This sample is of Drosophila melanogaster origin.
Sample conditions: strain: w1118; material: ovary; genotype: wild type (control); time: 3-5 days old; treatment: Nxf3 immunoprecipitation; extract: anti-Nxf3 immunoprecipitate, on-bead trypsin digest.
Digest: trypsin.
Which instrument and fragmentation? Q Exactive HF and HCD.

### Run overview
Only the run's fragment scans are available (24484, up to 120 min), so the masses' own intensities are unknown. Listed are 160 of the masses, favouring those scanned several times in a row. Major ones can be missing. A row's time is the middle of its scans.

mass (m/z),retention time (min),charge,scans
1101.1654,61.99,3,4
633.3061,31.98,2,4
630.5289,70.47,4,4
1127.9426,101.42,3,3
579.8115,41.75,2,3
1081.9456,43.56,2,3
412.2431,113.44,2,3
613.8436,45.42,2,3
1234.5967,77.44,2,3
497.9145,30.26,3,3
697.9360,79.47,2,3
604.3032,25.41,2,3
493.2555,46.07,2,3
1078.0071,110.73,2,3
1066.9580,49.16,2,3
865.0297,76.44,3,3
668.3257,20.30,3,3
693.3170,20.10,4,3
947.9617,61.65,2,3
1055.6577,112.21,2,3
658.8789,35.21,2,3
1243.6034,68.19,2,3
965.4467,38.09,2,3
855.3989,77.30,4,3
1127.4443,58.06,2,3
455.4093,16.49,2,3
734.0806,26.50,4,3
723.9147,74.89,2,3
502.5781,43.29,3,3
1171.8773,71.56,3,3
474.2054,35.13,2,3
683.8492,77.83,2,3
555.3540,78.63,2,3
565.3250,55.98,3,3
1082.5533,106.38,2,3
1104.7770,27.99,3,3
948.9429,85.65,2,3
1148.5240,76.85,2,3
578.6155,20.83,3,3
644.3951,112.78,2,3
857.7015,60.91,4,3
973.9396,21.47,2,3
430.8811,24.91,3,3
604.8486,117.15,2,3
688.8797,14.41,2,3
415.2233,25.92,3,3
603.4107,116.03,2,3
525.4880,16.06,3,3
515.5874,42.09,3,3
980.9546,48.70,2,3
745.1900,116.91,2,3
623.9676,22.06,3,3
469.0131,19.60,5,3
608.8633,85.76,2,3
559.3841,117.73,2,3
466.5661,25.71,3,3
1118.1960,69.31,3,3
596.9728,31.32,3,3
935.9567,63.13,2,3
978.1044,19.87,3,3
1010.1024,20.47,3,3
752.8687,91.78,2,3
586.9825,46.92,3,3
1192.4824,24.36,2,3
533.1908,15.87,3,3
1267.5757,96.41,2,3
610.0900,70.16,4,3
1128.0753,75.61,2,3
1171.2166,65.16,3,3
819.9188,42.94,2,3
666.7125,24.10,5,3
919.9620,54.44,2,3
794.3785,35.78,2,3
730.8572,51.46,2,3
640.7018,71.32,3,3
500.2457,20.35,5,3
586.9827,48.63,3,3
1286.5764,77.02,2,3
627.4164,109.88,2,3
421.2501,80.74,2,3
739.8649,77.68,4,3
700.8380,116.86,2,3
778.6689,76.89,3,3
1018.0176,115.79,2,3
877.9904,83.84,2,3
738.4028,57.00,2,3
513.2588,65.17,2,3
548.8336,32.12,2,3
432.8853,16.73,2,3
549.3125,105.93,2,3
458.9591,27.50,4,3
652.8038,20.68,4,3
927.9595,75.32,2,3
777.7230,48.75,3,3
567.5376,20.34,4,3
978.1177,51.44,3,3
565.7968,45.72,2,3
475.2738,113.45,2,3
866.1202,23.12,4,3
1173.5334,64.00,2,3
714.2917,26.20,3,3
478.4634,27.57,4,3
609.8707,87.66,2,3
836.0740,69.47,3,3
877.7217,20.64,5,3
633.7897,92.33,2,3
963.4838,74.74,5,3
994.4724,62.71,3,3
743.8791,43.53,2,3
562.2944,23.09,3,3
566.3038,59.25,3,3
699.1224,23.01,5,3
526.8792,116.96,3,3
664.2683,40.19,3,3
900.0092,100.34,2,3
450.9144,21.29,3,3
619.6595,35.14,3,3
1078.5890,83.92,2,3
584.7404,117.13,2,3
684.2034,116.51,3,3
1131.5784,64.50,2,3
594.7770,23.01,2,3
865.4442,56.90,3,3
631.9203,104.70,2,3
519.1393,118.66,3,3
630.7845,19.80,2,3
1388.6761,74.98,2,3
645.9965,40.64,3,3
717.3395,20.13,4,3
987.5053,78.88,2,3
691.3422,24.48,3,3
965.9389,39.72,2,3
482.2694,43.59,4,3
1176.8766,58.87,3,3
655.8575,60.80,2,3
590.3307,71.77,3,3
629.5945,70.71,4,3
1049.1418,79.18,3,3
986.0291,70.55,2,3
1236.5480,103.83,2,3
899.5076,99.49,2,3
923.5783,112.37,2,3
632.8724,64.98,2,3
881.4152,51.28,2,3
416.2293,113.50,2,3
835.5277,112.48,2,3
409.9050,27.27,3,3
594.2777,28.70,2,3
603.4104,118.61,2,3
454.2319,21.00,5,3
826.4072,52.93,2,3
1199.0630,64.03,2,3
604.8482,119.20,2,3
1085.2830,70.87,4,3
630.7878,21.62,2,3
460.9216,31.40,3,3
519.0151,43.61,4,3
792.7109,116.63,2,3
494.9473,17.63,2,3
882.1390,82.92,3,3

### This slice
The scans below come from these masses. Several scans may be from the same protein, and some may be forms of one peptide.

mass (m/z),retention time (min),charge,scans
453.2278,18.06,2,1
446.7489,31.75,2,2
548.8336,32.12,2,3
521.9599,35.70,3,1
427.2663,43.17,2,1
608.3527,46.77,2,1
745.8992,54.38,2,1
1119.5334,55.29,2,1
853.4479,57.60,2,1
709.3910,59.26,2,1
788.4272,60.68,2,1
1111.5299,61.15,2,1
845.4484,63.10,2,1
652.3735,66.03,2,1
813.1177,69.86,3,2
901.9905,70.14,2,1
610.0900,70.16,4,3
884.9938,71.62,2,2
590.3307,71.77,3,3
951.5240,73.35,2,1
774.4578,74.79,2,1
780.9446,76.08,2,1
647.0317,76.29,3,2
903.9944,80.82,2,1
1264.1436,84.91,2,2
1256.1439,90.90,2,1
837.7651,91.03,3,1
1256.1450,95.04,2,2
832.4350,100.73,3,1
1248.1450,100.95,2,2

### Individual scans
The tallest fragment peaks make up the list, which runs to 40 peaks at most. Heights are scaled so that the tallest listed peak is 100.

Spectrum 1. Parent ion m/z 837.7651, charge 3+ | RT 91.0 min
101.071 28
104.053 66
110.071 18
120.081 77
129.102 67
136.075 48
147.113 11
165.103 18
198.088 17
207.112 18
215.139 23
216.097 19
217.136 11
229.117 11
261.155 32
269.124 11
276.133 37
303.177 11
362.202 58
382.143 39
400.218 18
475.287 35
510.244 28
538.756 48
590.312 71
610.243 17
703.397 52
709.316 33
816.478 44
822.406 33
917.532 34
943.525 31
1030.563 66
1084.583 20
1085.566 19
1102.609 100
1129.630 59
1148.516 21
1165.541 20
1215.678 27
Putative peptide: YAM[+15.9949]LDVLNTGAMIGQTLIDLTNK, almost certain
Annotation: Imm-Q 101.071 | Imm-M 104.053 | y1-H2O 129.102 | Imm-Y 136.075 | y1 147.113 | NT-H2O internal 198.088 | a2 207.112 | TL internal 215.139 | NT internal 216.097 | LD internal 229.117 | y2 261.155 | y3 362.202 | b3 382.143 | IGQT internal 400.218 | y4 475.287 | y5 590.312 | b5 610.243 | y6 703.397 | b6 709.316 | y7 816.478 | b7 822.406 | y8 917.532 | y10-H2O 1084.583 | y10-NH3 1085.566 | y10 1102.609 | b11-NH3 1148.516 | b11 1165.541 | y11 1215.678

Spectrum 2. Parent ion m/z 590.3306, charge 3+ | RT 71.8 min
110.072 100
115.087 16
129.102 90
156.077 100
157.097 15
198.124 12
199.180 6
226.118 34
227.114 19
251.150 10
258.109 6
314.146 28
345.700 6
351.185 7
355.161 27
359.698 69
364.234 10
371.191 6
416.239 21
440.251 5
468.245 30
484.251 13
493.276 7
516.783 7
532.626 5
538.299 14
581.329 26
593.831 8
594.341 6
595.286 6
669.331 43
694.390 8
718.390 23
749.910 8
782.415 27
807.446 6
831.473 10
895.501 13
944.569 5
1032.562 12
Putative peptide: GVPQEIIHLIGQGISAH, almost certain
Annotation: Imm-H 110.072 | a2 129.102 | y1 156.077 | b2 157.097 | PQ-CO internal 198.124 | PQ internal 226.118 | y2 227.114 | IH internal 251.150 | QE internal 258.109 | y3 314.146 | PQE internal 355.161 | IIH internal 364.234 | QEI internal 371.191 | PQEI internal 468.245 | y5 484.251 | EIIH internal 493.276 | y10++ 516.783 | y15+++ 538.299 | PQEII internal 581.329 | y6-NH3 595.286 | y7 669.331 | y13++ 694.390 | PQEIIH internal 718.390 | y14-NH3++ 749.910 | y8 782.415 | y9 895.501 | y10 1032.562

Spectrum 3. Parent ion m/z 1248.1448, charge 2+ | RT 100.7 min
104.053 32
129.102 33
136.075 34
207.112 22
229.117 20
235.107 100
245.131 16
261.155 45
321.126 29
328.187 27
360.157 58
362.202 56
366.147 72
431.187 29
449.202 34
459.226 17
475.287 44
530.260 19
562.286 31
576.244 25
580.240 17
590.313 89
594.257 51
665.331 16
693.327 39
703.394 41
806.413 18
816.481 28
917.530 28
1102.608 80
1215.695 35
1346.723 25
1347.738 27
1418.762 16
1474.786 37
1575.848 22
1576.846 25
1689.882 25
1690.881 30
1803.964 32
Relative to scan 1, the neutral mass is about 16.00 Da lighter. Shared peaks include that scan's y3, y4, y5, y6, y7, y8, y10 and y11. Moved by the same mass: scan 1's b3 to 366.147, b5 to 594.257, b6 to 693.327, b7 to 806.413.
Putative peptide: YAMLDVLNTGAMIGQTLIDLTNK, almost certain
Annotation: Imm-M 104.053 | y1-H2O 129.102 | Imm-Y 136.075 | a2 207.112 | LD internal 229.117 | b2 235.107 | ML internal 245.131 | y2 261.155 | LDV internal 328.187 | MLD internal 360.157 | y3 362.202 | b3 366.147 | MLDV internal 459.226 | y4 475.287 | b5-H2O 576.244 | y5 590.313 | b5 594.257 | a6 665.331 | b6 693.327 | y6 703.394 | b7 806.413 | y7 816.481 | y8 917.530 | y10 1102.608 | y11 1215.695 | y12 1346.723 | y12 iso1 1347.738 | y14 1474.786 | y15 1575.848 | y15 iso1 1576.846 | y16 1689.882 | y16 iso1 1690.881

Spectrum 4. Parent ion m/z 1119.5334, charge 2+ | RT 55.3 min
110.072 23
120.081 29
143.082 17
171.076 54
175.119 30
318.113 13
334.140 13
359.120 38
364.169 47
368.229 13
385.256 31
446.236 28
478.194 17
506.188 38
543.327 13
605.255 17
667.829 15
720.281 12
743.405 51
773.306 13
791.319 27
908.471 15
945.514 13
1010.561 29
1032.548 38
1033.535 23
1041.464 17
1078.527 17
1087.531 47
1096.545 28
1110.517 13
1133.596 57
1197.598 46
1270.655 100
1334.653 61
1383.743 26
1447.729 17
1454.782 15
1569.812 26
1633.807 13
Putative peptide: GDADFVDAIHTSTFAM[+15.9949]GTPIR, almost certain
Annotation: Imm-H 110.072 | Imm-F 120.081 | y1 175.119 | ADF internal 334.140 | b4 359.120 | y3-NH3 368.229 | y3 385.256 | a5 478.194 | b5 506.188 | y5 543.327 | b6 605.255 | y12++ 667.829 | b7 720.281 | b8-H2O 773.306 | b8 791.319 | y8 908.471 | y9-CH4SO 945.514 | y10-CH4SO 1032.548 | b10 1041.464 | y10-H2O 1078.527 | parent-CH4SO++ 1087.531 | y10 1096.545 | parent-H2O++ 1110.517 | y11-CH4SO 1133.596 | y11 1197.598 | y12-CH4SO 1270.655 | y12 1334.653 | y13-CH4SO 1383.743 | y13 1447.729 | y14-CH4SO 1454.782 | y15-CH4SO 1569.812 | y15 1633.807

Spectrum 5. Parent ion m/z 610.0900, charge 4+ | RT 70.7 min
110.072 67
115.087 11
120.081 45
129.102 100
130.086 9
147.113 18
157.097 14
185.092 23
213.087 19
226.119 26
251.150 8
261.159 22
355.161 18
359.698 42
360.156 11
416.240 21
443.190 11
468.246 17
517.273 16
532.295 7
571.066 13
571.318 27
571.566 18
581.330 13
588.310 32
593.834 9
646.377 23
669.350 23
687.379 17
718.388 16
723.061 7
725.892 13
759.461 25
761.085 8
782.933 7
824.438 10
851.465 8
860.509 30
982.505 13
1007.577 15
Relative to scan 2, this peptide measures about 668.36 Da heavier. The peaks in common include scan 2's b2. Moved by the same mass, divided by the ion's charge: scan 2's y1 to 824.438 (y9 here), y3 to 982.505 (y11 here), y15+++ to 761.085 (y23+++ here).
Putative peptide: GVPQEIIHLIGQGISAHVAGAAGNK, highly likely
Annotation: Imm-H 110.072 | a2 129.102 | y1-NH3 130.086 | y1 147.113 | b2 157.097 | PQ internal 226.119 | IH internal 251.150 | y2 261.159 | PQE internal 355.161 | PQEI internal 468.246 | y6 517.273 | y23++++ 571.066 | y23++++ iso1 571.318 | y23++++ iso2 571.566 | PQEII internal 581.330 | y7 588.310 | y15++ 669.350 | y8 687.379 | PQEIIH internal 718.388 | y16++ 725.892 | y23+++ 761.085 | y9 824.438 | y11 982.505

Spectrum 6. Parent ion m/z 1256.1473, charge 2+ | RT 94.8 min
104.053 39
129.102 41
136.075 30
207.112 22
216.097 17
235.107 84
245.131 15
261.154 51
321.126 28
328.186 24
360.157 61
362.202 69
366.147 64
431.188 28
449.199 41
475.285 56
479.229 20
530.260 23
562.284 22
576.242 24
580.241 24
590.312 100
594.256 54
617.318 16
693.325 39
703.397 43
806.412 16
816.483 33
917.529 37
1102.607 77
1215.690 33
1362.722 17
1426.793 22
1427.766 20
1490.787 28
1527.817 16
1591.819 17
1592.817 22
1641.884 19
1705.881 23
Same neutral mass as scan 1, in a different charge state, but 4 min later. A modification may sit on another residue here, which would move the fragments between the two sites. The peaks in common include that scan's y3, y4, y5, y6, y7, y8, y10 and y11.
Putative peptide: YAMLDVLNTGAM[+15.9949]IGQTLIDLTNK, almost certain
Annotation: Imm-M 104.053 | y1-H2O 129.102 | Imm-Y 136.075 | a2 207.112 | NT internal 216.097 | b2 235.107 | ML internal 245.131 | y2 261.154 | LDV internal 328.186 | MLD internal 360.157 | y3 362.202 | b3 366.147 | y4 475.285 | b4 479.229 | b5-H2O 576.242 | y5 590.312 | b5 594.256 | b6 693.325 | y6 703.397 | b7 806.412 | y7 816.483 | y8 917.529 | y10 1102.607 | y11 1215.690 | y12 1362.722 | y14-CH4SO 1426.793 | y14 1490.787 | y15 1591.819 | y15 iso1 1592.817 | y16-CH4SO 1641.884 | y16 1705.881

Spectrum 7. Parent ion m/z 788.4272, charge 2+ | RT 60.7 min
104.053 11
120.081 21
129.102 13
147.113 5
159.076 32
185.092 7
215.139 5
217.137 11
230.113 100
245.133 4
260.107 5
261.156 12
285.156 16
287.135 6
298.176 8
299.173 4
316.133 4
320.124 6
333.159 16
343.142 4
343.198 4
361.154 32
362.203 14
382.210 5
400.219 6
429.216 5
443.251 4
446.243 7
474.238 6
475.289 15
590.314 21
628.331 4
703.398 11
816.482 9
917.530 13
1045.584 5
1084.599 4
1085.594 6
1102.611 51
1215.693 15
Relative to scan 3, the neutral mass is about 919.44 Da lighter. Recurring here: that scan's y3, y4, y5, y6, y7, y8, y10 and y11.
Putative peptide: TGAMIGQTLIDLTNK, almost certain
Annotation: Imm-M 104.053 | y1-H2O 129.102 | y1 147.113 | b2 159.076 | TL internal 215.139 | MI-CO internal 217.137 | b3 230.113 | MI internal 245.133 | GAM internal 260.107 | y2 261.156 | GQT internal 287.135 | IGQ internal 299.173 | a4 333.159 | b4-H2O 343.142 | QTL internal 343.198 | b4 361.154 | y3 362.203 | IGQT internal 400.219 | TLID internal 443.251 | a5 446.243 | b5 474.238 | y4 475.289 | y5 590.314 | y6 703.398 | y7 816.482 | y8 917.530 | y9 1045.584 | y10-H2O 1084.599 | y10 1102.611 | y11 1215.693

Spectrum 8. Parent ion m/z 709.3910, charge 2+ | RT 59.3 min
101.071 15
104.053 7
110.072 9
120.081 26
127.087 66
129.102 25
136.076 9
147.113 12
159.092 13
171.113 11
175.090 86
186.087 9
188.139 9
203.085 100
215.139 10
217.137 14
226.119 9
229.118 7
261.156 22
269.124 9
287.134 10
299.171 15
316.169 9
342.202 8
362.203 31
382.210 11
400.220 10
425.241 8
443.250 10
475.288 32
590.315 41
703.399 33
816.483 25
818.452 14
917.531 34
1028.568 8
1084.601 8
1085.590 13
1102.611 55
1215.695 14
Relative to scan 7, the neutral mass is about 158.07 Da lighter. Recurring here: scan 7's y3, y4, y5, y6, y7, y8, y10 and y11. Moved by the same mass: that scan's b4 to 203.085 (b2 here), b5 to 316.169 (b3 here).
Putative peptide: AMIGQTLIDLTNK, almost certain
Annotation: Imm-Q 101.071 | Imm-M 104.053 | y1-H2O 129.102 | y1 147.113 | IG internal 171.113 | a2 175.090 | GQ internal 186.087 | b2 203.085 | TL internal 215.139 | ID internal 229.118 | y2 261.156 | GQT-H2O internal 269.124 | GQT internal 287.134 | IGQ internal 299.171 | b3 316.169 | LID internal 342.202 | y3 362.203 | IGQT internal 400.220 | TLID internal 443.250 | y4 475.288 | y5 590.315 | y6 703.399 | y7 816.483 | y8 917.531 | y9-NH3 1028.568 | y10-H2O 1084.601 | y10-NH3 1085.590 | y10 1102.611 | y11 1215.695

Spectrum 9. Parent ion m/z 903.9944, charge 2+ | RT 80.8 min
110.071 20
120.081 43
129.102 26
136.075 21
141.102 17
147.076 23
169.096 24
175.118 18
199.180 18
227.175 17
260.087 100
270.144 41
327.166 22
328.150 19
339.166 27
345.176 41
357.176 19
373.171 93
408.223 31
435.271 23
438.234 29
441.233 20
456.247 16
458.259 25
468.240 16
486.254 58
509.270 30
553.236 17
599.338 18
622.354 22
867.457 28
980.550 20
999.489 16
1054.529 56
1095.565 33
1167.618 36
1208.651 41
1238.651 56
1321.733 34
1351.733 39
Putative peptide: SGDLIIIDLGSTLTNFK, almost certain
Annotation: Imm-F 120.081 | y1-H2O 129.102 | LI-CO internal 199.180 | LI internal 227.175 | b3 260.087 | a4 345.176 | b4 373.171 | y3 408.223 | a5 458.259 | b5-H2O 468.240 | b5 486.254 | y4 509.270 | b6 599.338 | y5 622.354 | y8 867.457 | y10 1095.565 | b12-H2O 1167.618 | y11 1208.651 | y12 1321.733

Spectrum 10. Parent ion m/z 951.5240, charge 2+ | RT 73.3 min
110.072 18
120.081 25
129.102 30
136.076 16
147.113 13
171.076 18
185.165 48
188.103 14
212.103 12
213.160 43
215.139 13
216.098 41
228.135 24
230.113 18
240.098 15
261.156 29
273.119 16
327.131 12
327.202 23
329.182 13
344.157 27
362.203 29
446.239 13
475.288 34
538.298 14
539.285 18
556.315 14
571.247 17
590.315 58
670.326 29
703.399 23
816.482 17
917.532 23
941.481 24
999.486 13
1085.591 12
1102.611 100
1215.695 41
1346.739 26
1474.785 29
Relative to scan 7, this peptide measures about 326.19 Da heavier. Shared peaks include that scan's y3, y4, y5, y6, y7, y8, y10 and y11. Shifted by that mass: that scan's b3 to 556.315 (b6 here).
Putative peptide: VLNTGAMIGQTLIDLTNK, almost certain
Annotation: y1-H2O 129.102 | y1 147.113 | a2 185.165 | NT-CO internal 188.103 | QT-H2O internal 212.103 | b2 213.160 | TL internal 215.139 | NT internal 216.098 | LN internal 228.135 | QT internal 230.113 | y2 261.156 | NTG internal 273.119 | b3 327.202 | LNT internal 329.182 | NTGA internal 344.157 | y3 362.203 | y4 475.288 | b6-H2O 538.298 | b6-NH3 539.285 | b6 556.315 | y5 590.315 | b7-NH3 670.326 | y6 703.399 | y7 816.482 | y8 917.532 | y10-NH3 1085.591 | y10 1102.611 | y11 1215.695 | y12 1346.739 | y14 1474.785

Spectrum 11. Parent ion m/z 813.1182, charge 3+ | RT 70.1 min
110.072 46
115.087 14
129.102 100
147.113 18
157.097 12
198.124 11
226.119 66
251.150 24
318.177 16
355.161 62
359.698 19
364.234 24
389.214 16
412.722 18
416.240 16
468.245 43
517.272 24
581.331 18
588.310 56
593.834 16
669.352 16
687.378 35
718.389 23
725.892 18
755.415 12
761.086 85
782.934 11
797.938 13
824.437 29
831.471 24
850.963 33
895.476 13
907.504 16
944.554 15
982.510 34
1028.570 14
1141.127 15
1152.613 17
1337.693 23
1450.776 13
The same neutral mass as scan 5, in a different charge state. Recurring here: scan 5's y6, y7, y8, y9, y11, y15++, y16++ and y23+++.
Putative peptide: GVPQEIIHLIGQGISAHVAGAAGNK, almost certain
Annotation: Imm-H 110.072 | a2 129.102 | y1 147.113 | b2 157.097 | PQ-CO internal 198.124 | PQ internal 226.119 | IH internal 251.150 | y3 318.177 | PQE internal 355.161 | IIH internal 364.234 | y4 389.214 | y9++ 412.722 | PQEI internal 468.245 | y6 517.272 | PQEII internal 581.331 | y7 588.310 | y15++ 669.352 | y8 687.378 | PQEIIH internal 718.389 | y16++ 725.892 | y23+++ 761.086 | y9 824.437 | y18++ 850.963 | y10 895.476 | y19++ 907.504 | y11 982.510 | y21++ 1028.570 | y23++ 1141.127 | y13 1152.613 | y15 1337.693 | y16 1450.776

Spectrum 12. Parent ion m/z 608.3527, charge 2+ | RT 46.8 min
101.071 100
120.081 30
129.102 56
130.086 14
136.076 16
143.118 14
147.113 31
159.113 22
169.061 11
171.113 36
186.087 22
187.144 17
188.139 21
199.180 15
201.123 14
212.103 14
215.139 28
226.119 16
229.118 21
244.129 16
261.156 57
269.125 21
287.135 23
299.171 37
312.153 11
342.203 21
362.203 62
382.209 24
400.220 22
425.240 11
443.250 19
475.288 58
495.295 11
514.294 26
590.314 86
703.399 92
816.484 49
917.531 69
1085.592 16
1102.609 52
Against scan 8, this peptide measures about 202.08 Da lighter. The peaks in common include scan 8's y2, y3, y4, y5, y6, y7, y8 and y10.
Putative peptide: IGQTLIDLTNK, almost certain
Annotation: Imm-Q 101.071 | y1-H2O 129.102 | y1-NH3 130.086 | a2 143.118 | y1 147.113 | b2 171.113 | GQ internal 186.087 | TL-CO internal 187.144 | ID-CO internal 201.123 | TL internal 215.139 | ID internal 229.118 | y2-NH3 244.129 | y2 261.156 | GQT-H2O internal 269.125 | GQT internal 287.135 | b3 299.171 | LID internal 342.203 | y3 362.203 | b4-H2O 382.209 | b4 400.220 | TLID internal 443.250 | y4 475.288 | b5-H2O 495.295 | y9-H2O++ 514.294 | y5 590.314 | y6 703.399 | y7 816.484 | y8 917.531 | y10-NH3 1085.592 | y10 1102.609

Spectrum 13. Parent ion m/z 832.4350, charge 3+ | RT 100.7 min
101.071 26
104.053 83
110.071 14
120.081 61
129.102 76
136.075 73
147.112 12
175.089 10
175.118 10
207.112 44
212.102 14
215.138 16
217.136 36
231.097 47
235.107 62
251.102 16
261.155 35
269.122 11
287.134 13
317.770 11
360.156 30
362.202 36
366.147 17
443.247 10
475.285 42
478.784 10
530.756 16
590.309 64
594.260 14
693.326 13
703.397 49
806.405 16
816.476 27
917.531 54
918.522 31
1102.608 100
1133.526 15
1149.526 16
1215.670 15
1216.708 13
Same neutral mass as scan 3, at another charge and at about the same time. Recurring here: scan 3's y2, y3, y4, y5, y6, y7, y8 and y10.
Putative peptide: YAMLDVLNTGAMIGQTLIDLTNK, almost certain
Annotation: Imm-Q 101.071 | Imm-M 104.053 | y1-H2O 129.102 | Imm-Y 136.075 | y1 147.112 | a2 207.112 | TL internal 215.138 | b2 235.107 | y2 261.155 | GQT-H2O internal 269.122 | GQT internal 287.134 | MLD internal 360.156 | y3 362.202 | b3 366.147 | TLID internal 443.247 | y4 475.285 | y5 590.309 | b5 594.260 | b6 693.326 | y6 703.397 | b7 806.405 | y7 816.476 | y8 917.531 | y10 1102.608

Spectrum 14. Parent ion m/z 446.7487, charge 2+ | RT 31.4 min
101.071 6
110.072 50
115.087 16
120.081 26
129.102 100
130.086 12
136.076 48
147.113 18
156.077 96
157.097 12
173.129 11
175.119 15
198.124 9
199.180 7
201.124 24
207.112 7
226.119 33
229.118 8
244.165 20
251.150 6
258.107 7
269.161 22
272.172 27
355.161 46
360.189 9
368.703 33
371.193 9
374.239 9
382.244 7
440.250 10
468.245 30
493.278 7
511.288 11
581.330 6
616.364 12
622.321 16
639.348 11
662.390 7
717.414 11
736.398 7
Putative peptide: GVPQEIIH, almost certain
Annotation: Imm-Q 101.071 | Imm-H 110.072 | a2 129.102 | y1 156.077 | b2 157.097 | PQ-CO internal 198.124 | PQ internal 226.119 | y2-H2O 251.150 | QE internal 258.107 | y2 269.161 | PQE internal 355.161 | y6-NH3++ 360.189 | y6++ 368.703 | QEI internal 371.193 | y3 382.244 | PQEI internal 468.245 | y4-H2O 493.278 | y4 511.288 | PQEII internal 581.330 | y5-NH3 622.321 | y5 639.348 | y6 736.398

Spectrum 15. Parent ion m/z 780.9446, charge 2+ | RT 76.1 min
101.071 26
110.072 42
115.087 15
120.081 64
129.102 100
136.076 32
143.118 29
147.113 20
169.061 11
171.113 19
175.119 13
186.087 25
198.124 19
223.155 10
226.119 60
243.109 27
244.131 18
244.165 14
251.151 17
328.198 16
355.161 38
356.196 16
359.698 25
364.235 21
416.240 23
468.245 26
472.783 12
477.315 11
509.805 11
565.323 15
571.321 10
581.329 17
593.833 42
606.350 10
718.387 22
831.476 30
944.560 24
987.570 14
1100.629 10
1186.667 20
Putative peptide: GVPQEIIHLIGQGIS, less likely
Annotation: Imm-Q 101.071 | Imm-H 110.072 | a2 129.102 | y11-H2O++ 581.329 | b9 987.570 | b10 1100.629

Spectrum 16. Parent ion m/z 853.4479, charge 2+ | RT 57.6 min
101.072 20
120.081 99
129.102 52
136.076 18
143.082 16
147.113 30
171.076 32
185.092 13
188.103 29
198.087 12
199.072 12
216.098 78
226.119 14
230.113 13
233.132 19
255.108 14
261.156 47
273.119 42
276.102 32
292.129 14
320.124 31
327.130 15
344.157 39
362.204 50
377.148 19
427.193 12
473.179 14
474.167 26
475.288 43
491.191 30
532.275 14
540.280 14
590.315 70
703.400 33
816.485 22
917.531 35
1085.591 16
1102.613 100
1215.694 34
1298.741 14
Compared with scan 1, the neutral mass is about 805.39 Da lighter. Recurring here: that scan's y3, y4, y5, y6, y7, y8, y10 and y11.
Putative peptide: NTGAM[+15.9949]IGQTLIDLTNK, almost certain
Annotation: Imm-Q 101.072 | y1-H2O 129.102 | y1 147.113 | a2 188.103 | b2-H2O 198.087 | b2-NH3 199.072 | b2 216.098 | QT internal 230.113 | b3-H2O 255.108 | y2 261.156 | b3 273.119 | GAM[+15.9949] internal 276.102 | b4-NH3 327.130 | b4 344.157 | y3 362.204 | TGAM[+15.9949] internal 377.148 | b5-CH4SO 427.193 | b5-H2O 473.179 | b5-NH3 474.167 | y4 475.288 | b5 491.191 | b6-CH4SO 540.280 | y5 590.315 | y6 703.400 | y7 816.485 | y8 917.531 | y10-NH3 1085.591 | y10 1102.613 | y11 1215.694

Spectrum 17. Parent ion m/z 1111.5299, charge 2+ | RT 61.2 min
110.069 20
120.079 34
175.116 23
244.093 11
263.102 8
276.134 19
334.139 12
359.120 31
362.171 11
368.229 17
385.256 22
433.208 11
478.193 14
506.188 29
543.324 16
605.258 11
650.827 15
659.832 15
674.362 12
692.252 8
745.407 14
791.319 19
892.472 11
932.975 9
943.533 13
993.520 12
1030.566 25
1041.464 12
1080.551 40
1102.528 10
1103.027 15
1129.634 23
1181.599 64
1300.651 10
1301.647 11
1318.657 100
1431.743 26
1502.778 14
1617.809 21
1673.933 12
Compared with scan 4, the neutral mass is about 16.01 Da lighter. The peaks in common include scan 4's b4, b5, b6, b8, b10, y1, y3 and y5. Shifted by that mass, divided by the ion's charge: that scan's y8 to 892.472, y10 to 1080.551, y11 to 1181.599, y12 to 1318.657, y12++ to 659.832.
Putative peptide: GDADFVDAIHTSTFAMGTPIR, almost certain
Annotation: Imm-H 110.069 | Imm-F 120.079 | y1 175.116 | b3 244.093 | DF internal 263.102 | ADF internal 334.139 | b4 359.120 | DFV internal 362.171 | y3-NH3 368.229 | y3 385.256 | ADFV internal 433.208 | a5 478.193 | b5 506.188 | y5 543.324 | b6 605.258 | y12-H2O++ 650.827 | y12++ 659.832 | y6 674.362 | y7 745.407 | b8 791.319 | y8 892.472 | y9 993.520 | b10 1041.464 | y10 1080.551 | parent-H2O++ 1102.528 | parent-NH3++ 1103.027 | y11 1181.599 | y12-H2O 1300.651 | y12-H2O iso1 1301.647 | y12 1318.657 | y13 1431.743 | y14 1502.778 | y15 1617.809

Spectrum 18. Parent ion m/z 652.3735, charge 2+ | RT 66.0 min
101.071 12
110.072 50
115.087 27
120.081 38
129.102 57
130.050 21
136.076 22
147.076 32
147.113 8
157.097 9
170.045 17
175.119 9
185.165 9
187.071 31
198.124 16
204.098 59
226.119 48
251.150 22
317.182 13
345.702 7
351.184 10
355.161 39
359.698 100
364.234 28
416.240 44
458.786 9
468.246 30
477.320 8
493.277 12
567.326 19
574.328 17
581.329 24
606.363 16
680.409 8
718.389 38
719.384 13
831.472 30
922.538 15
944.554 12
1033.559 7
Compared with scan 14, this peptide measures about 411.25 Da heavier. Shared peaks include scan 14's b2. Moved by the same mass, divided by the ion's charge: that scan's y1 to 567.326 (y5 here), y2 to 680.409 (y6 here), y4 to 922.538 (y8 here), y6++ to 574.328 (y10++ here).
Putative peptide: GVPQEIIHLIGQ, almost certain
Annotation: Imm-Q 101.071 | Imm-H 110.072 | a2 129.102 | y1-NH3 130.050 | y1 147.076 | b2 157.097 | y2-NH3 187.071 | y2 204.098 | y3 317.182 | PQE internal 355.161 | IIH internal 364.234 | PQEI internal 468.246 | IIHL internal 477.320 | EIIH internal 493.277 | y5 567.326 | y10++ 574.328 | PQEII internal 581.329 | y6 680.409 | PQEIIH internal 718.389 | y8 922.538 | y9-NH3 1033.559

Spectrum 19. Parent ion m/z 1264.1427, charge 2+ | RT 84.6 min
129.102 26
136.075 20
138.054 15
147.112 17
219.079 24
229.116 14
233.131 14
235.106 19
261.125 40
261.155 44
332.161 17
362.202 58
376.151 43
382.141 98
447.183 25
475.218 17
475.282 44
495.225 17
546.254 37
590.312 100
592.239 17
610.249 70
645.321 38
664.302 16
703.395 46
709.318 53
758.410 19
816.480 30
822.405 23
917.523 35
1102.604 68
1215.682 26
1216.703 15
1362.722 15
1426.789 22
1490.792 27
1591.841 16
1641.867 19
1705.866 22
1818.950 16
Compared with scan 6, the neutral mass is about 15.99 Da heavier. Recurring here: that scan's y7, y8, y10, y11, y12, y14, y15 and y16. Shifted by that mass: scan 6's b3 to 382.141, b4 to 495.225, b5 to 610.249, b6 to 709.318, b7 to 822.405.
Putative peptide: YAM[+15.9949]LDVLNTGAM[+15.9949]IGQTLIDLTNK, almost certain
Annotation: y1-H2O 129.102 | Imm-Y 136.075 | y1 147.112 | AM[+15.9949] internal 219.079 | LD internal 229.116 | M[+15.9949]L-CO internal 233.131 | b2 235.106 | M[+15.9949]L internal 261.125 | y2 261.155 | AM[+15.9949]L internal 332.161 | y3 362.202 | M[+15.9949]LD internal 376.151 | b3 382.141 | M[+15.9949]LDV internal 475.218 | y4 475.282 | b4 495.225 | b5-CH4SO 546.254 | y5 590.312 | b5-H2O 592.239 | b5 610.249 | b6-CH4SO 645.321 | y6 703.395 | b6 709.318 | y7 816.480 | b7 822.405 | y8 917.523 | y10 1102.604 | y11 1215.682 | y12 1362.722 | y14-CH4SO 1426.789 | y14 1490.792 | y15 1591.841 | y16-CH4SO 1641.867 | y16 1705.866 | y17 1818.950

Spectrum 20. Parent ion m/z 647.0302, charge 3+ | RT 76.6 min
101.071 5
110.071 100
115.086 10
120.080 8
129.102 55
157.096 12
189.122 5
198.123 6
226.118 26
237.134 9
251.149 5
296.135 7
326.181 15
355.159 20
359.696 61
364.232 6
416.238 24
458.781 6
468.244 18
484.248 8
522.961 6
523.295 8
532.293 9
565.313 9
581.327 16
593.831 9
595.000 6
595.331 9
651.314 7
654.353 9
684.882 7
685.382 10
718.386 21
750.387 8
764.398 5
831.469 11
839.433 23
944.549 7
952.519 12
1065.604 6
Against scan 2, this peptide measures about 170.10 Da heavier. Shared peaks include that scan's b2. Shifted by that mass: that scan's y1 to 326.181 (y3 here), y3 to 484.248 (y5 here), y5 to 654.353 (y7 here), y7 to 839.433 (y9 here), y8 to 952.519 (y10 here).
Putative peptide: GVPQEIIHLIGQGISAHVA, highly likely
Annotation: Imm-Q 101.071 | Imm-H 110.071 | a2 129.102 | b2 157.096 | y2 189.122 | PQ-CO internal 198.123 | PQ internal 226.118 | HV internal 237.134 | IH internal 251.149 | SAH internal 296.135 | y3 326.181 | PQE internal 355.159 | IIH internal 364.232 | y10-NH3++ 468.244 | y5 484.248 | PQEII internal 581.327 | y17+++ 595.000 | y17+++ iso1 595.331 | y7 654.353 | PQEIIH internal 718.386 | y8-H2O 764.398 | y9 839.433 | y10 952.519 | y11 1065.604

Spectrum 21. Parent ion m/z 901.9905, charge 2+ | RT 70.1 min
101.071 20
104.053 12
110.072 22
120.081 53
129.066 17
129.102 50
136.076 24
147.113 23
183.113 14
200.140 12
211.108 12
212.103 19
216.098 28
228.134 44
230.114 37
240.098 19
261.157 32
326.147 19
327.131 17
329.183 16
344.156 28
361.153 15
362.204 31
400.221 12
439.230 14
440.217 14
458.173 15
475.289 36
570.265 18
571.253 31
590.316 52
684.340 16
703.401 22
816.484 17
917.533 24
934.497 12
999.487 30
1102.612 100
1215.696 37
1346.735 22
Compared with scan 10, the neutral mass is about 99.07 Da lighter. Recurring here: that scan's y4, y5, y6, y7, y8, y10, y11 and y12. Moved by the same mass: that scan's b3 to 228.134 (b2 here).
Putative peptide: LNTGAMIGQTLIDLTNK, almost certain
Annotation: Imm-Q 101.071 | Imm-M 104.053 | GA internal 129.066 | y1-H2O 129.102 | y1 147.113 | a2 200.140 | b2-NH3 211.108 | QT-H2O internal 212.103 | NT internal 216.098 | b2 228.134 | QT internal 230.114 | y2 261.157 | b3 329.183 | NTGA internal 344.156 | TGAM internal 361.153 | y3 362.204 | IGQT internal 400.221 | b5-H2O 439.230 | b5-NH3 440.217 | y4 475.289 | b6-NH3 571.253 | y5 590.316 | b7-NH3 684.340 | y6 703.401 | y7 816.484 | y8 917.533 | y10 1102.612 | y11 1215.696 | y12 1346.735

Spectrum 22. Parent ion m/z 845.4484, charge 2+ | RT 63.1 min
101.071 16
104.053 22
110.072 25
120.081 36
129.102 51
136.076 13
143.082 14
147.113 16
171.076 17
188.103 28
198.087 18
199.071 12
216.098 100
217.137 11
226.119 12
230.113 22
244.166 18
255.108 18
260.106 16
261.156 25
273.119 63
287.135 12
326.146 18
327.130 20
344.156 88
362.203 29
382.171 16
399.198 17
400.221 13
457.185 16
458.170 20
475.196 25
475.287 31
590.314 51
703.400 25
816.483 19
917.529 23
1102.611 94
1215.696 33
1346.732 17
Compared with scan 16, this peptide measures about 16.00 Da lighter. The peaks in common include that scan's y3, y4, y5, y6, y7, y8, y10 and y11. Moved by the same mass: that scan's b5 to 475.196.
Putative peptide: NTGAMIGQTLIDLTNK, almost certain
Annotation: Imm-Q 101.071 | Imm-M 104.053 | y1-H2O 129.102 | y1 147.113 | a2 188.103 | b2-H2O 198.087 | b2-NH3 199.071 | b2 216.098 | QT internal 230.113 | b3-H2O 255.108 | GAM internal 260.106 | y2 261.156 | b3 273.119 | GQT internal 287.135 | b4-H2O 326.146 | b4-NH3 327.130 | b4 344.156 | y3 362.203 | IGQT internal 400.221 | b5-H2O 457.185 | b5-NH3 458.170 | b5 475.196 | y4 475.287 | y5 590.314 | y6 703.400 | y7 816.483 | y8 917.529 | y10 1102.611 | y11 1215.696 | y12 1346.732

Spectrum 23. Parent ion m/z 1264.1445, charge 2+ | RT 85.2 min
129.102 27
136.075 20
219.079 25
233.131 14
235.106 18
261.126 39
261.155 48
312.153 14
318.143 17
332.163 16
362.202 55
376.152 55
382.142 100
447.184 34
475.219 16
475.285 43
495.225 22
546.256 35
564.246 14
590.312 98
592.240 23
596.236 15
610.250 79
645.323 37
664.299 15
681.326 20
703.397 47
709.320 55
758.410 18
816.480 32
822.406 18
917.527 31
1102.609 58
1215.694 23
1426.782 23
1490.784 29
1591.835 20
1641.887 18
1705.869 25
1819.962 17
The same precursor as scan 19. The peaks in common include scan 19's y6, y7, y8, y10, y11, y14, y15 and y16.
Putative peptide: YAM[+15.9949]LDVLNTGAM[+15.9949]IGQTLIDLTNK, almost certain
Annotation: y1-H2O 129.102 | Imm-Y 136.075 | AM[+15.9949] internal 219.079 | M[+15.9949]L-CO internal 233.131 | b2 235.106 | M[+15.9949]L internal 261.126 | y2 261.155 | b3-CH4SO 318.143 | AM[+15.9949]L internal 332.163 | y3 362.202 | M[+15.9949]LD internal 376.152 | b3 382.142 | M[+15.9949]LDV internal 475.219 | y4 475.285 | b4 495.225 | b5-CH4SO 546.256 | y5 590.312 | b5-H2O 592.240 | b5 610.250 | b6-CH4SO 645.323 | a6 681.326 | y6 703.397 | b6 709.320 | b7-CH4SO 758.410 | y7 816.480 | b7 822.406 | y8 917.527 | y10 1102.609 | y11 1215.694 | y14-CH4SO 1426.782 | y14 1490.784 | y15 1591.835 | y16 1705.869

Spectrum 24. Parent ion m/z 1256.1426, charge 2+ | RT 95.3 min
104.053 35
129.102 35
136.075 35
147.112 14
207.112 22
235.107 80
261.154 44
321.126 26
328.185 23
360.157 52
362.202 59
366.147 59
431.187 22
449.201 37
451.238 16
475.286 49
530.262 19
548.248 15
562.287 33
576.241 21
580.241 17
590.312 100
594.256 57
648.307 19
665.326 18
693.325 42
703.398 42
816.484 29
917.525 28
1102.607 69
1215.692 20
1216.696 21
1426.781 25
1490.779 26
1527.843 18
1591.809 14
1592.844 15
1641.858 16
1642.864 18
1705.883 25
Same neutral mass as scan 1, at another charge, but 4 min later. A modification may sit on another residue here, which would move the fragments between the two sites. Shared peaks include that scan's y3, y4, y5, y6, y7, y8, y10 and y11.
Putative peptide: YAMLDVLNTGAM[+15.9949]IGQTLIDLTNK, almost certain
Annotation: Imm-M 104.053 | y1-H2O 129.102 | Imm-Y 136.075 | y1 147.112 | a2 207.112 | b2 235.107 | y2 261.154 | LDV internal 328.185 | MLD internal 360.157 | y3 362.202 | b3 366.147 | y4 475.286 | b5-H2O 576.241 | y5 590.312 | b5 594.256 | a6 665.326 | b6 693.325 | y6 703.398 | y7 816.484 | y8 917.525 | y10 1102.607 | y11 1215.692 | y11 iso1 1216.696 | y14-CH4SO 1426.781 | y14 1490.779 | y16 1705.883

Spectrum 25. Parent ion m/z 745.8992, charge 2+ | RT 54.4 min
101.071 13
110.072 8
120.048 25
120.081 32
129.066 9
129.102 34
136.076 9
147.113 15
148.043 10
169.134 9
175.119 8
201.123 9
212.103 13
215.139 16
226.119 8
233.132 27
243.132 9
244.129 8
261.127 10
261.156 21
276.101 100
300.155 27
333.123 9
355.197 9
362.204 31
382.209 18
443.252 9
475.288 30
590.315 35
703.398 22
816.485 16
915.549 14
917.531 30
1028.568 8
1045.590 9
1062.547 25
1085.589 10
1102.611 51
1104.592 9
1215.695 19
Compared with scan 16, the neutral mass is about 215.10 Da lighter. Recurring here: that scan's y3, y4, y5, y6, y7, y8, y10 and y11. Shifted by that mass: that scan's b5 to 276.101 (b3 here).
Putative peptide: GAM[+15.9949]IGQTLIDLTNK, almost certain
Annotation: a2 101.071 | b2 129.066 | y1-H2O 129.102 | y1 147.113 | b3-CH4SO 212.103 | TL internal 215.139 | M[+15.9949]I-CO internal 233.132 | y2-NH3 244.129 | M[+15.9949]I internal 261.127 | y2 261.156 | b3 276.101 | y3 362.204 | b5-CH4SO 382.209 | TLID internal 443.252 | y4 475.288 | y5 590.315 | y6 703.398 | y7 816.485 | y8 917.531 | y9-NH3 1028.568 | y9 1045.590 | y10-NH3 1085.589 | y10 1102.611 | y11 1215.695

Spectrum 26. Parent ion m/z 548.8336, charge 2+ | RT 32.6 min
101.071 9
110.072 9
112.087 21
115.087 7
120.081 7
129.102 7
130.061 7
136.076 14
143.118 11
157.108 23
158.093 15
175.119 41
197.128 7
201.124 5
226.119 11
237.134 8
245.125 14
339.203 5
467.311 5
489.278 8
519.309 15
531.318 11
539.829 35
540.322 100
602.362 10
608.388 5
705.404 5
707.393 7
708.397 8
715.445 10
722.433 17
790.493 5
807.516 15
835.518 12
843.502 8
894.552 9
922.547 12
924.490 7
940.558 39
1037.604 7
Putative peptide: RPQILGGLSR, almost certain
Annotation: Imm-Q 101.071 | Imm-R-NH3 112.087 | y1-H2O 157.108 | y1-NH3 158.093 | y1 175.119 | LS internal 201.124 | PQ internal 226.119 | b2-NH3 237.134 | y2-NH3 245.125 | PQI internal 339.203 | y5 489.278 | parent-H2O++ 539.829 | parent-NH3++ 540.322 | y6 602.362 | b5 608.388 | b7-NH3 705.404 | y7 715.445 | b7 722.433 | a8 807.516 | b8 835.518 | y8 843.502 | a9 894.552 | b9 922.547 | y9 940.558

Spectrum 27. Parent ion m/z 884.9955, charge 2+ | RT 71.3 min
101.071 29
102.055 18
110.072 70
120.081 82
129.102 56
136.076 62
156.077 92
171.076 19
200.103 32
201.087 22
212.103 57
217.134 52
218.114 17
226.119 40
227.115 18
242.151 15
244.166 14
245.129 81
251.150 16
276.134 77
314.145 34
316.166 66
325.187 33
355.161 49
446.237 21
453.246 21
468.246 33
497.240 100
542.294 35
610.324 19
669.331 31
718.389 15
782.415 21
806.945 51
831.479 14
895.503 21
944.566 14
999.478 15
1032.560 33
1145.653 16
The same neutral mass as scan 2, at another charge and at about the same time. The peaks in common include that scan's y1, y2, y3, y7, y8, y9 and y10.
Putative peptide: GVPQEIIHLIGQGISAH, almost certain
Annotation: Imm-Q 101.071 | Imm-E 102.055 | Imm-H 110.072 | a2 129.102 | y1 156.077 | y2 227.115 | y3 314.145 | VPQ internal 325.187 | PQE internal 355.161 | PQEI internal 468.246 | y7 669.331 | PQEIIH internal 718.389 | y8 782.415 | y15++ 806.945 | y9 895.503 | y10 1032.560 | y11 1145.653

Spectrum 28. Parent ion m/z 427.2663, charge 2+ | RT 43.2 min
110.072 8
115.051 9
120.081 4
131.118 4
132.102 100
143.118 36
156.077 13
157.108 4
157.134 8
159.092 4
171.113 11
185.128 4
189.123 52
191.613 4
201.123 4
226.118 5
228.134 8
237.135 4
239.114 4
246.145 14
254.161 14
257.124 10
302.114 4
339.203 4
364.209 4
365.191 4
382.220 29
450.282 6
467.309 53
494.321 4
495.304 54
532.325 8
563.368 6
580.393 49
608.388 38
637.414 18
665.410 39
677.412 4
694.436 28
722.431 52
Compared with scan 26, this peptide measures about 243.13 Da lighter. Shared peaks include that scan's b5 and b7. Shifted by that mass: that scan's y5 to 246.145 (y3 here).
Putative peptide: RPQILGGL, almost certain
Annotation: GG internal 115.051 | y1 132.102 | y2-H2O 171.113 | y2 189.123 | PQ internal 226.118 | y3-H2O 228.134 | b2-NH3 237.135 | y3 246.145 | b2 254.161 | PQI internal 339.203 | b3-H2O 364.209 | b3-NH3 365.191 | b3 382.220 | a4 467.309 | b4 495.304 | a5 580.393 | b5 608.388 | a6 637.414 | b6 665.410 | a7 694.436 | b7 722.431

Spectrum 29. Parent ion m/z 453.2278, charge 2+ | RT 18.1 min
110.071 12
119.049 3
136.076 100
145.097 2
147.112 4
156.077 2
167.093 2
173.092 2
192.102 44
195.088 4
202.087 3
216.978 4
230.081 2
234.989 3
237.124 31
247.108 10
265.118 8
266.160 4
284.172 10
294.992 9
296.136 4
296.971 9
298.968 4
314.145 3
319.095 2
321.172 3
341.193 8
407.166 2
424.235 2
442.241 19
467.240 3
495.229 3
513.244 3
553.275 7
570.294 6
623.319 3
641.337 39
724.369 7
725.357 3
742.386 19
Putative peptide: YTAQTGHK, almost certain
Annotation: Imm-H 110.071 | Imm-Y 136.076 | TA-CO internal 145.097 | y1 147.112 | GH-CO internal 167.093 | TA internal 173.092 | GH internal 195.088 | a2 237.124 | b2-H2O 247.108 | b2 265.118 | y2-H2O 266.160 | y2 284.172 | TGH internal 296.136 | y6++ 321.172 | y3 341.193 | y4-H2O 424.235 | y4 442.241 | y5-NH3 553.275 | y5 570.294 | y6 641.337 | y7-H2O 724.369 | y7-NH3 725.357 | y7 742.386

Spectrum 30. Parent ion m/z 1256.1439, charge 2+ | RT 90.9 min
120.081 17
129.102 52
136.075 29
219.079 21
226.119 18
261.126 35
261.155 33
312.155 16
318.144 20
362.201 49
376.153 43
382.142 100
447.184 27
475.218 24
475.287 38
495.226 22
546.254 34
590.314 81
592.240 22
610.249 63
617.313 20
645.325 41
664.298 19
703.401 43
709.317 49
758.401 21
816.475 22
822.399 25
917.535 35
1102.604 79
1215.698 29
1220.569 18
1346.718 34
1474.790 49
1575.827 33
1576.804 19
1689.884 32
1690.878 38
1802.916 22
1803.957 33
The same neutral mass as scan 1, in a different charge state and at about the same time. Shared peaks include scan 1's y3, y4, y5, y6, y7, y8, y10 and y11.
Putative peptide: YAM[+15.9949]LDVLNTGAMIGQTLIDLTNK, almost certain
Annotation: y1-H2O 129.102 | Imm-Y 136.075 | AM[+15.9949] internal 219.079 | M[+15.9949]L internal 261.126 | y2 261.155 | b3-CH4SO 318.144 | y3 362.201 | M[+15.9949]LD internal 376.153 | b3 382.142 | M[+15.9949]LDV internal 475.218 | y4 475.287 | b4 495.226 | b5-CH4SO 546.254 | y5 590.314 | b5-H2O 592.240 | b5 610.249 | b6-CH4SO 645.325 | y6 703.401 | b6 709.317 | b7-CH4SO 758.401 | y7 816.475 | b7 822.399 | y8 917.535 | y10 1102.604 | y11 1215.698 | y12 1346.718 | y14 1474.790 | y15 1575.827 | y16 1689.884 | y16 iso1 1690.878

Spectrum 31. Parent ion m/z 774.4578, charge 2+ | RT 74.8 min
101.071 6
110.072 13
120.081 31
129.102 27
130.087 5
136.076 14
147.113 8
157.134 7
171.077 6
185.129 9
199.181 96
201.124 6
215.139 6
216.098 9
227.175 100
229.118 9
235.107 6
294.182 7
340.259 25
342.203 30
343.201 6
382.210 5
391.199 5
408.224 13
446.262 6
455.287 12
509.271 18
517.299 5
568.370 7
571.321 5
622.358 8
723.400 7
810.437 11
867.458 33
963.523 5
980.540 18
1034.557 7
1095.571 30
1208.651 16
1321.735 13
Against scan 9, this peptide measures about 259.07 Da lighter. The peaks in common include that scan's y3, y4, y5, y8, y10, y11 and y12. Shifted by that mass: that scan's b5 to 227.175 (b2 here), b6 to 340.259 (b3 here).
Putative peptide: LIIIDLGSTLTNFK, almost certain
Annotation: Imm-F 120.081 | y1-H2O 129.102 | y1-NH3 130.087 | y1 147.113 | a2 199.181 | ID-CO internal 201.124 | TL internal 215.139 | TN internal 216.098 | b2 227.175 | ID internal 229.118 | y2 294.182 | b3 340.259 | IID internal 342.203 | y3-NH3 391.199 | y3 408.224 | IIID internal 455.287 | y4 509.271 | b5 568.370 | y5 622.358 | y6 723.400 | y7 810.437 | y8 867.458 | y9-NH3 963.523 | y9 980.540 | y10 1095.571 | y11 1208.651 | y12 1321.735

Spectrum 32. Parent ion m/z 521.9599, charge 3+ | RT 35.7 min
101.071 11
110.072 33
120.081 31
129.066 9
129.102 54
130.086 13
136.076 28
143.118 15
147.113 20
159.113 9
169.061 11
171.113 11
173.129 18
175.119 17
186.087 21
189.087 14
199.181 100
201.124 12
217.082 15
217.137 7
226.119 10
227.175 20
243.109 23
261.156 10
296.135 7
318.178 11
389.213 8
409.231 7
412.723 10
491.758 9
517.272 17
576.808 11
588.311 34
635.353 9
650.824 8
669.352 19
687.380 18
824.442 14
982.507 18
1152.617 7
Against scan 5, this peptide measures about 873.47 Da lighter. Recurring here: that scan's y1, y2, y6, y7, y8, y9, y11 and y15++.
Putative peptide: LIGQGISAHVAGAAGNK, almost certain
Annotation: Imm-Q 101.071 | Imm-H 110.072 | AG internal 129.066 | y1-H2O 129.102 | y1-NH3 130.086 | IG-CO internal 143.118 | y1 147.113 | IG internal 171.113 | IS-CO internal 173.129 | GQ internal 186.087 | a2 199.181 | IS internal 201.124 | b2 227.175 | GQG internal 243.109 | y2 261.156 | SAH internal 296.135 | y3 318.178 | y4 389.213 | y9++ 412.723 | y11++ 491.758 | y6 517.272 | y13++ 576.808 | y7 588.311 | y15++ 669.352 | y8 687.380 | y9 824.442 | y11 982.507 | y13 1152.617

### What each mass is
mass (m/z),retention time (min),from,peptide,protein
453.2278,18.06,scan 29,YTAQTGHK,Yp3
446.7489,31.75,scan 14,GVPQEIIH,Yp3
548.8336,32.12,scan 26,RPQILGGLSR,Yp3
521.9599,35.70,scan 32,LIGQGISAHVAGAAGNK,Yp3
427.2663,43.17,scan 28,RPQILGGL,Yp3
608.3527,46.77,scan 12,IGQTLIDLTNK,Yp3
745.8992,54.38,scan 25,GAM[+15.9949]IGQTLIDLTNK,Yp3
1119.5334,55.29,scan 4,GDADFVDAIHTSTFAM[+15.9949]GTPIR,Yp3
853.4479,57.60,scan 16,NTGAM[+15.9949]IGQTLIDLTNK,Yp3
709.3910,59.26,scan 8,AMIGQTLIDLTNK,Yp3
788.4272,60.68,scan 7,TGAMIGQTLIDLTNK,Yp3
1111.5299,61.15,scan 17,GDADFVDAIHTSTFAMGTPIR,Yp3
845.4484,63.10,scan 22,NTGAMIGQTLIDLTNK,Yp3
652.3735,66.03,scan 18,GVPQEIIHLIGQ,Yp3
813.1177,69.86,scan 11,GVPQEIIHLIGQGISAHVAGAAGNK,Yp3
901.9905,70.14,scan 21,LNTGAMIGQTLIDLTNK,Yp3
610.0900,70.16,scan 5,GVPQEIIHLIGQGISAHVAGAAGNK,Yp3
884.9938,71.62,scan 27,GVPQEIIHLIGQGISAH,Yp3
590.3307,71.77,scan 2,GVPQEIIHLIGQGISAH,Yp3
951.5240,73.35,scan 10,VLNTGAMIGQTLIDLTNK,Yp3
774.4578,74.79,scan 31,LIIIDLGSTLTNFK,Yp3
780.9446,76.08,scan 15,GVPQEIIHLIGQGIS (only a guess),"Yp3, if the peptide is right"
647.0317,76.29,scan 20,GVPQEIIHLIGQGISAHVA,Yp3
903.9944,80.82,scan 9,SGDLIIIDLGSTLTNFK,Yp3
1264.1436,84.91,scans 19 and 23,YAM[+15.9949]LDVLNTGAM[+15.9949]IGQTLIDLTNK,Yp3
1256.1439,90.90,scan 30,YAM[+15.9949]LDVLNTGAMIGQTLIDLTNK,Yp3
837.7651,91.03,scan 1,YAM[+15.9949]LDVLNTGAMIGQTLIDLTNK,Yp3
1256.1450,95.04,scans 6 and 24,YAMLDVLNTGAM[+15.9949]IGQTLIDLTNK,Yp3
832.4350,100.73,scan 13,YAMLDVLNTGAMIGQTLIDLTNK,Yp3
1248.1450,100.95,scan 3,YAMLDVLNTGAMIGQTLIDLTNK,Yp3

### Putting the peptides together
- Scans 1, 2, 3, 4, 5, 6, 7, 8, 9, 10, 11, 12, 13, 14, 16, 17, 18, 19, 20, 21, 22, 23, 24, 25, 26, 27, 28, 29, 30, 31 and 32: 20 peptides of Vitellogenin-3 (Yp3, P06607). These scans cover residues 192-208, 210-265 and 281-311 of its 420 residues. Scan 15 may belong here too.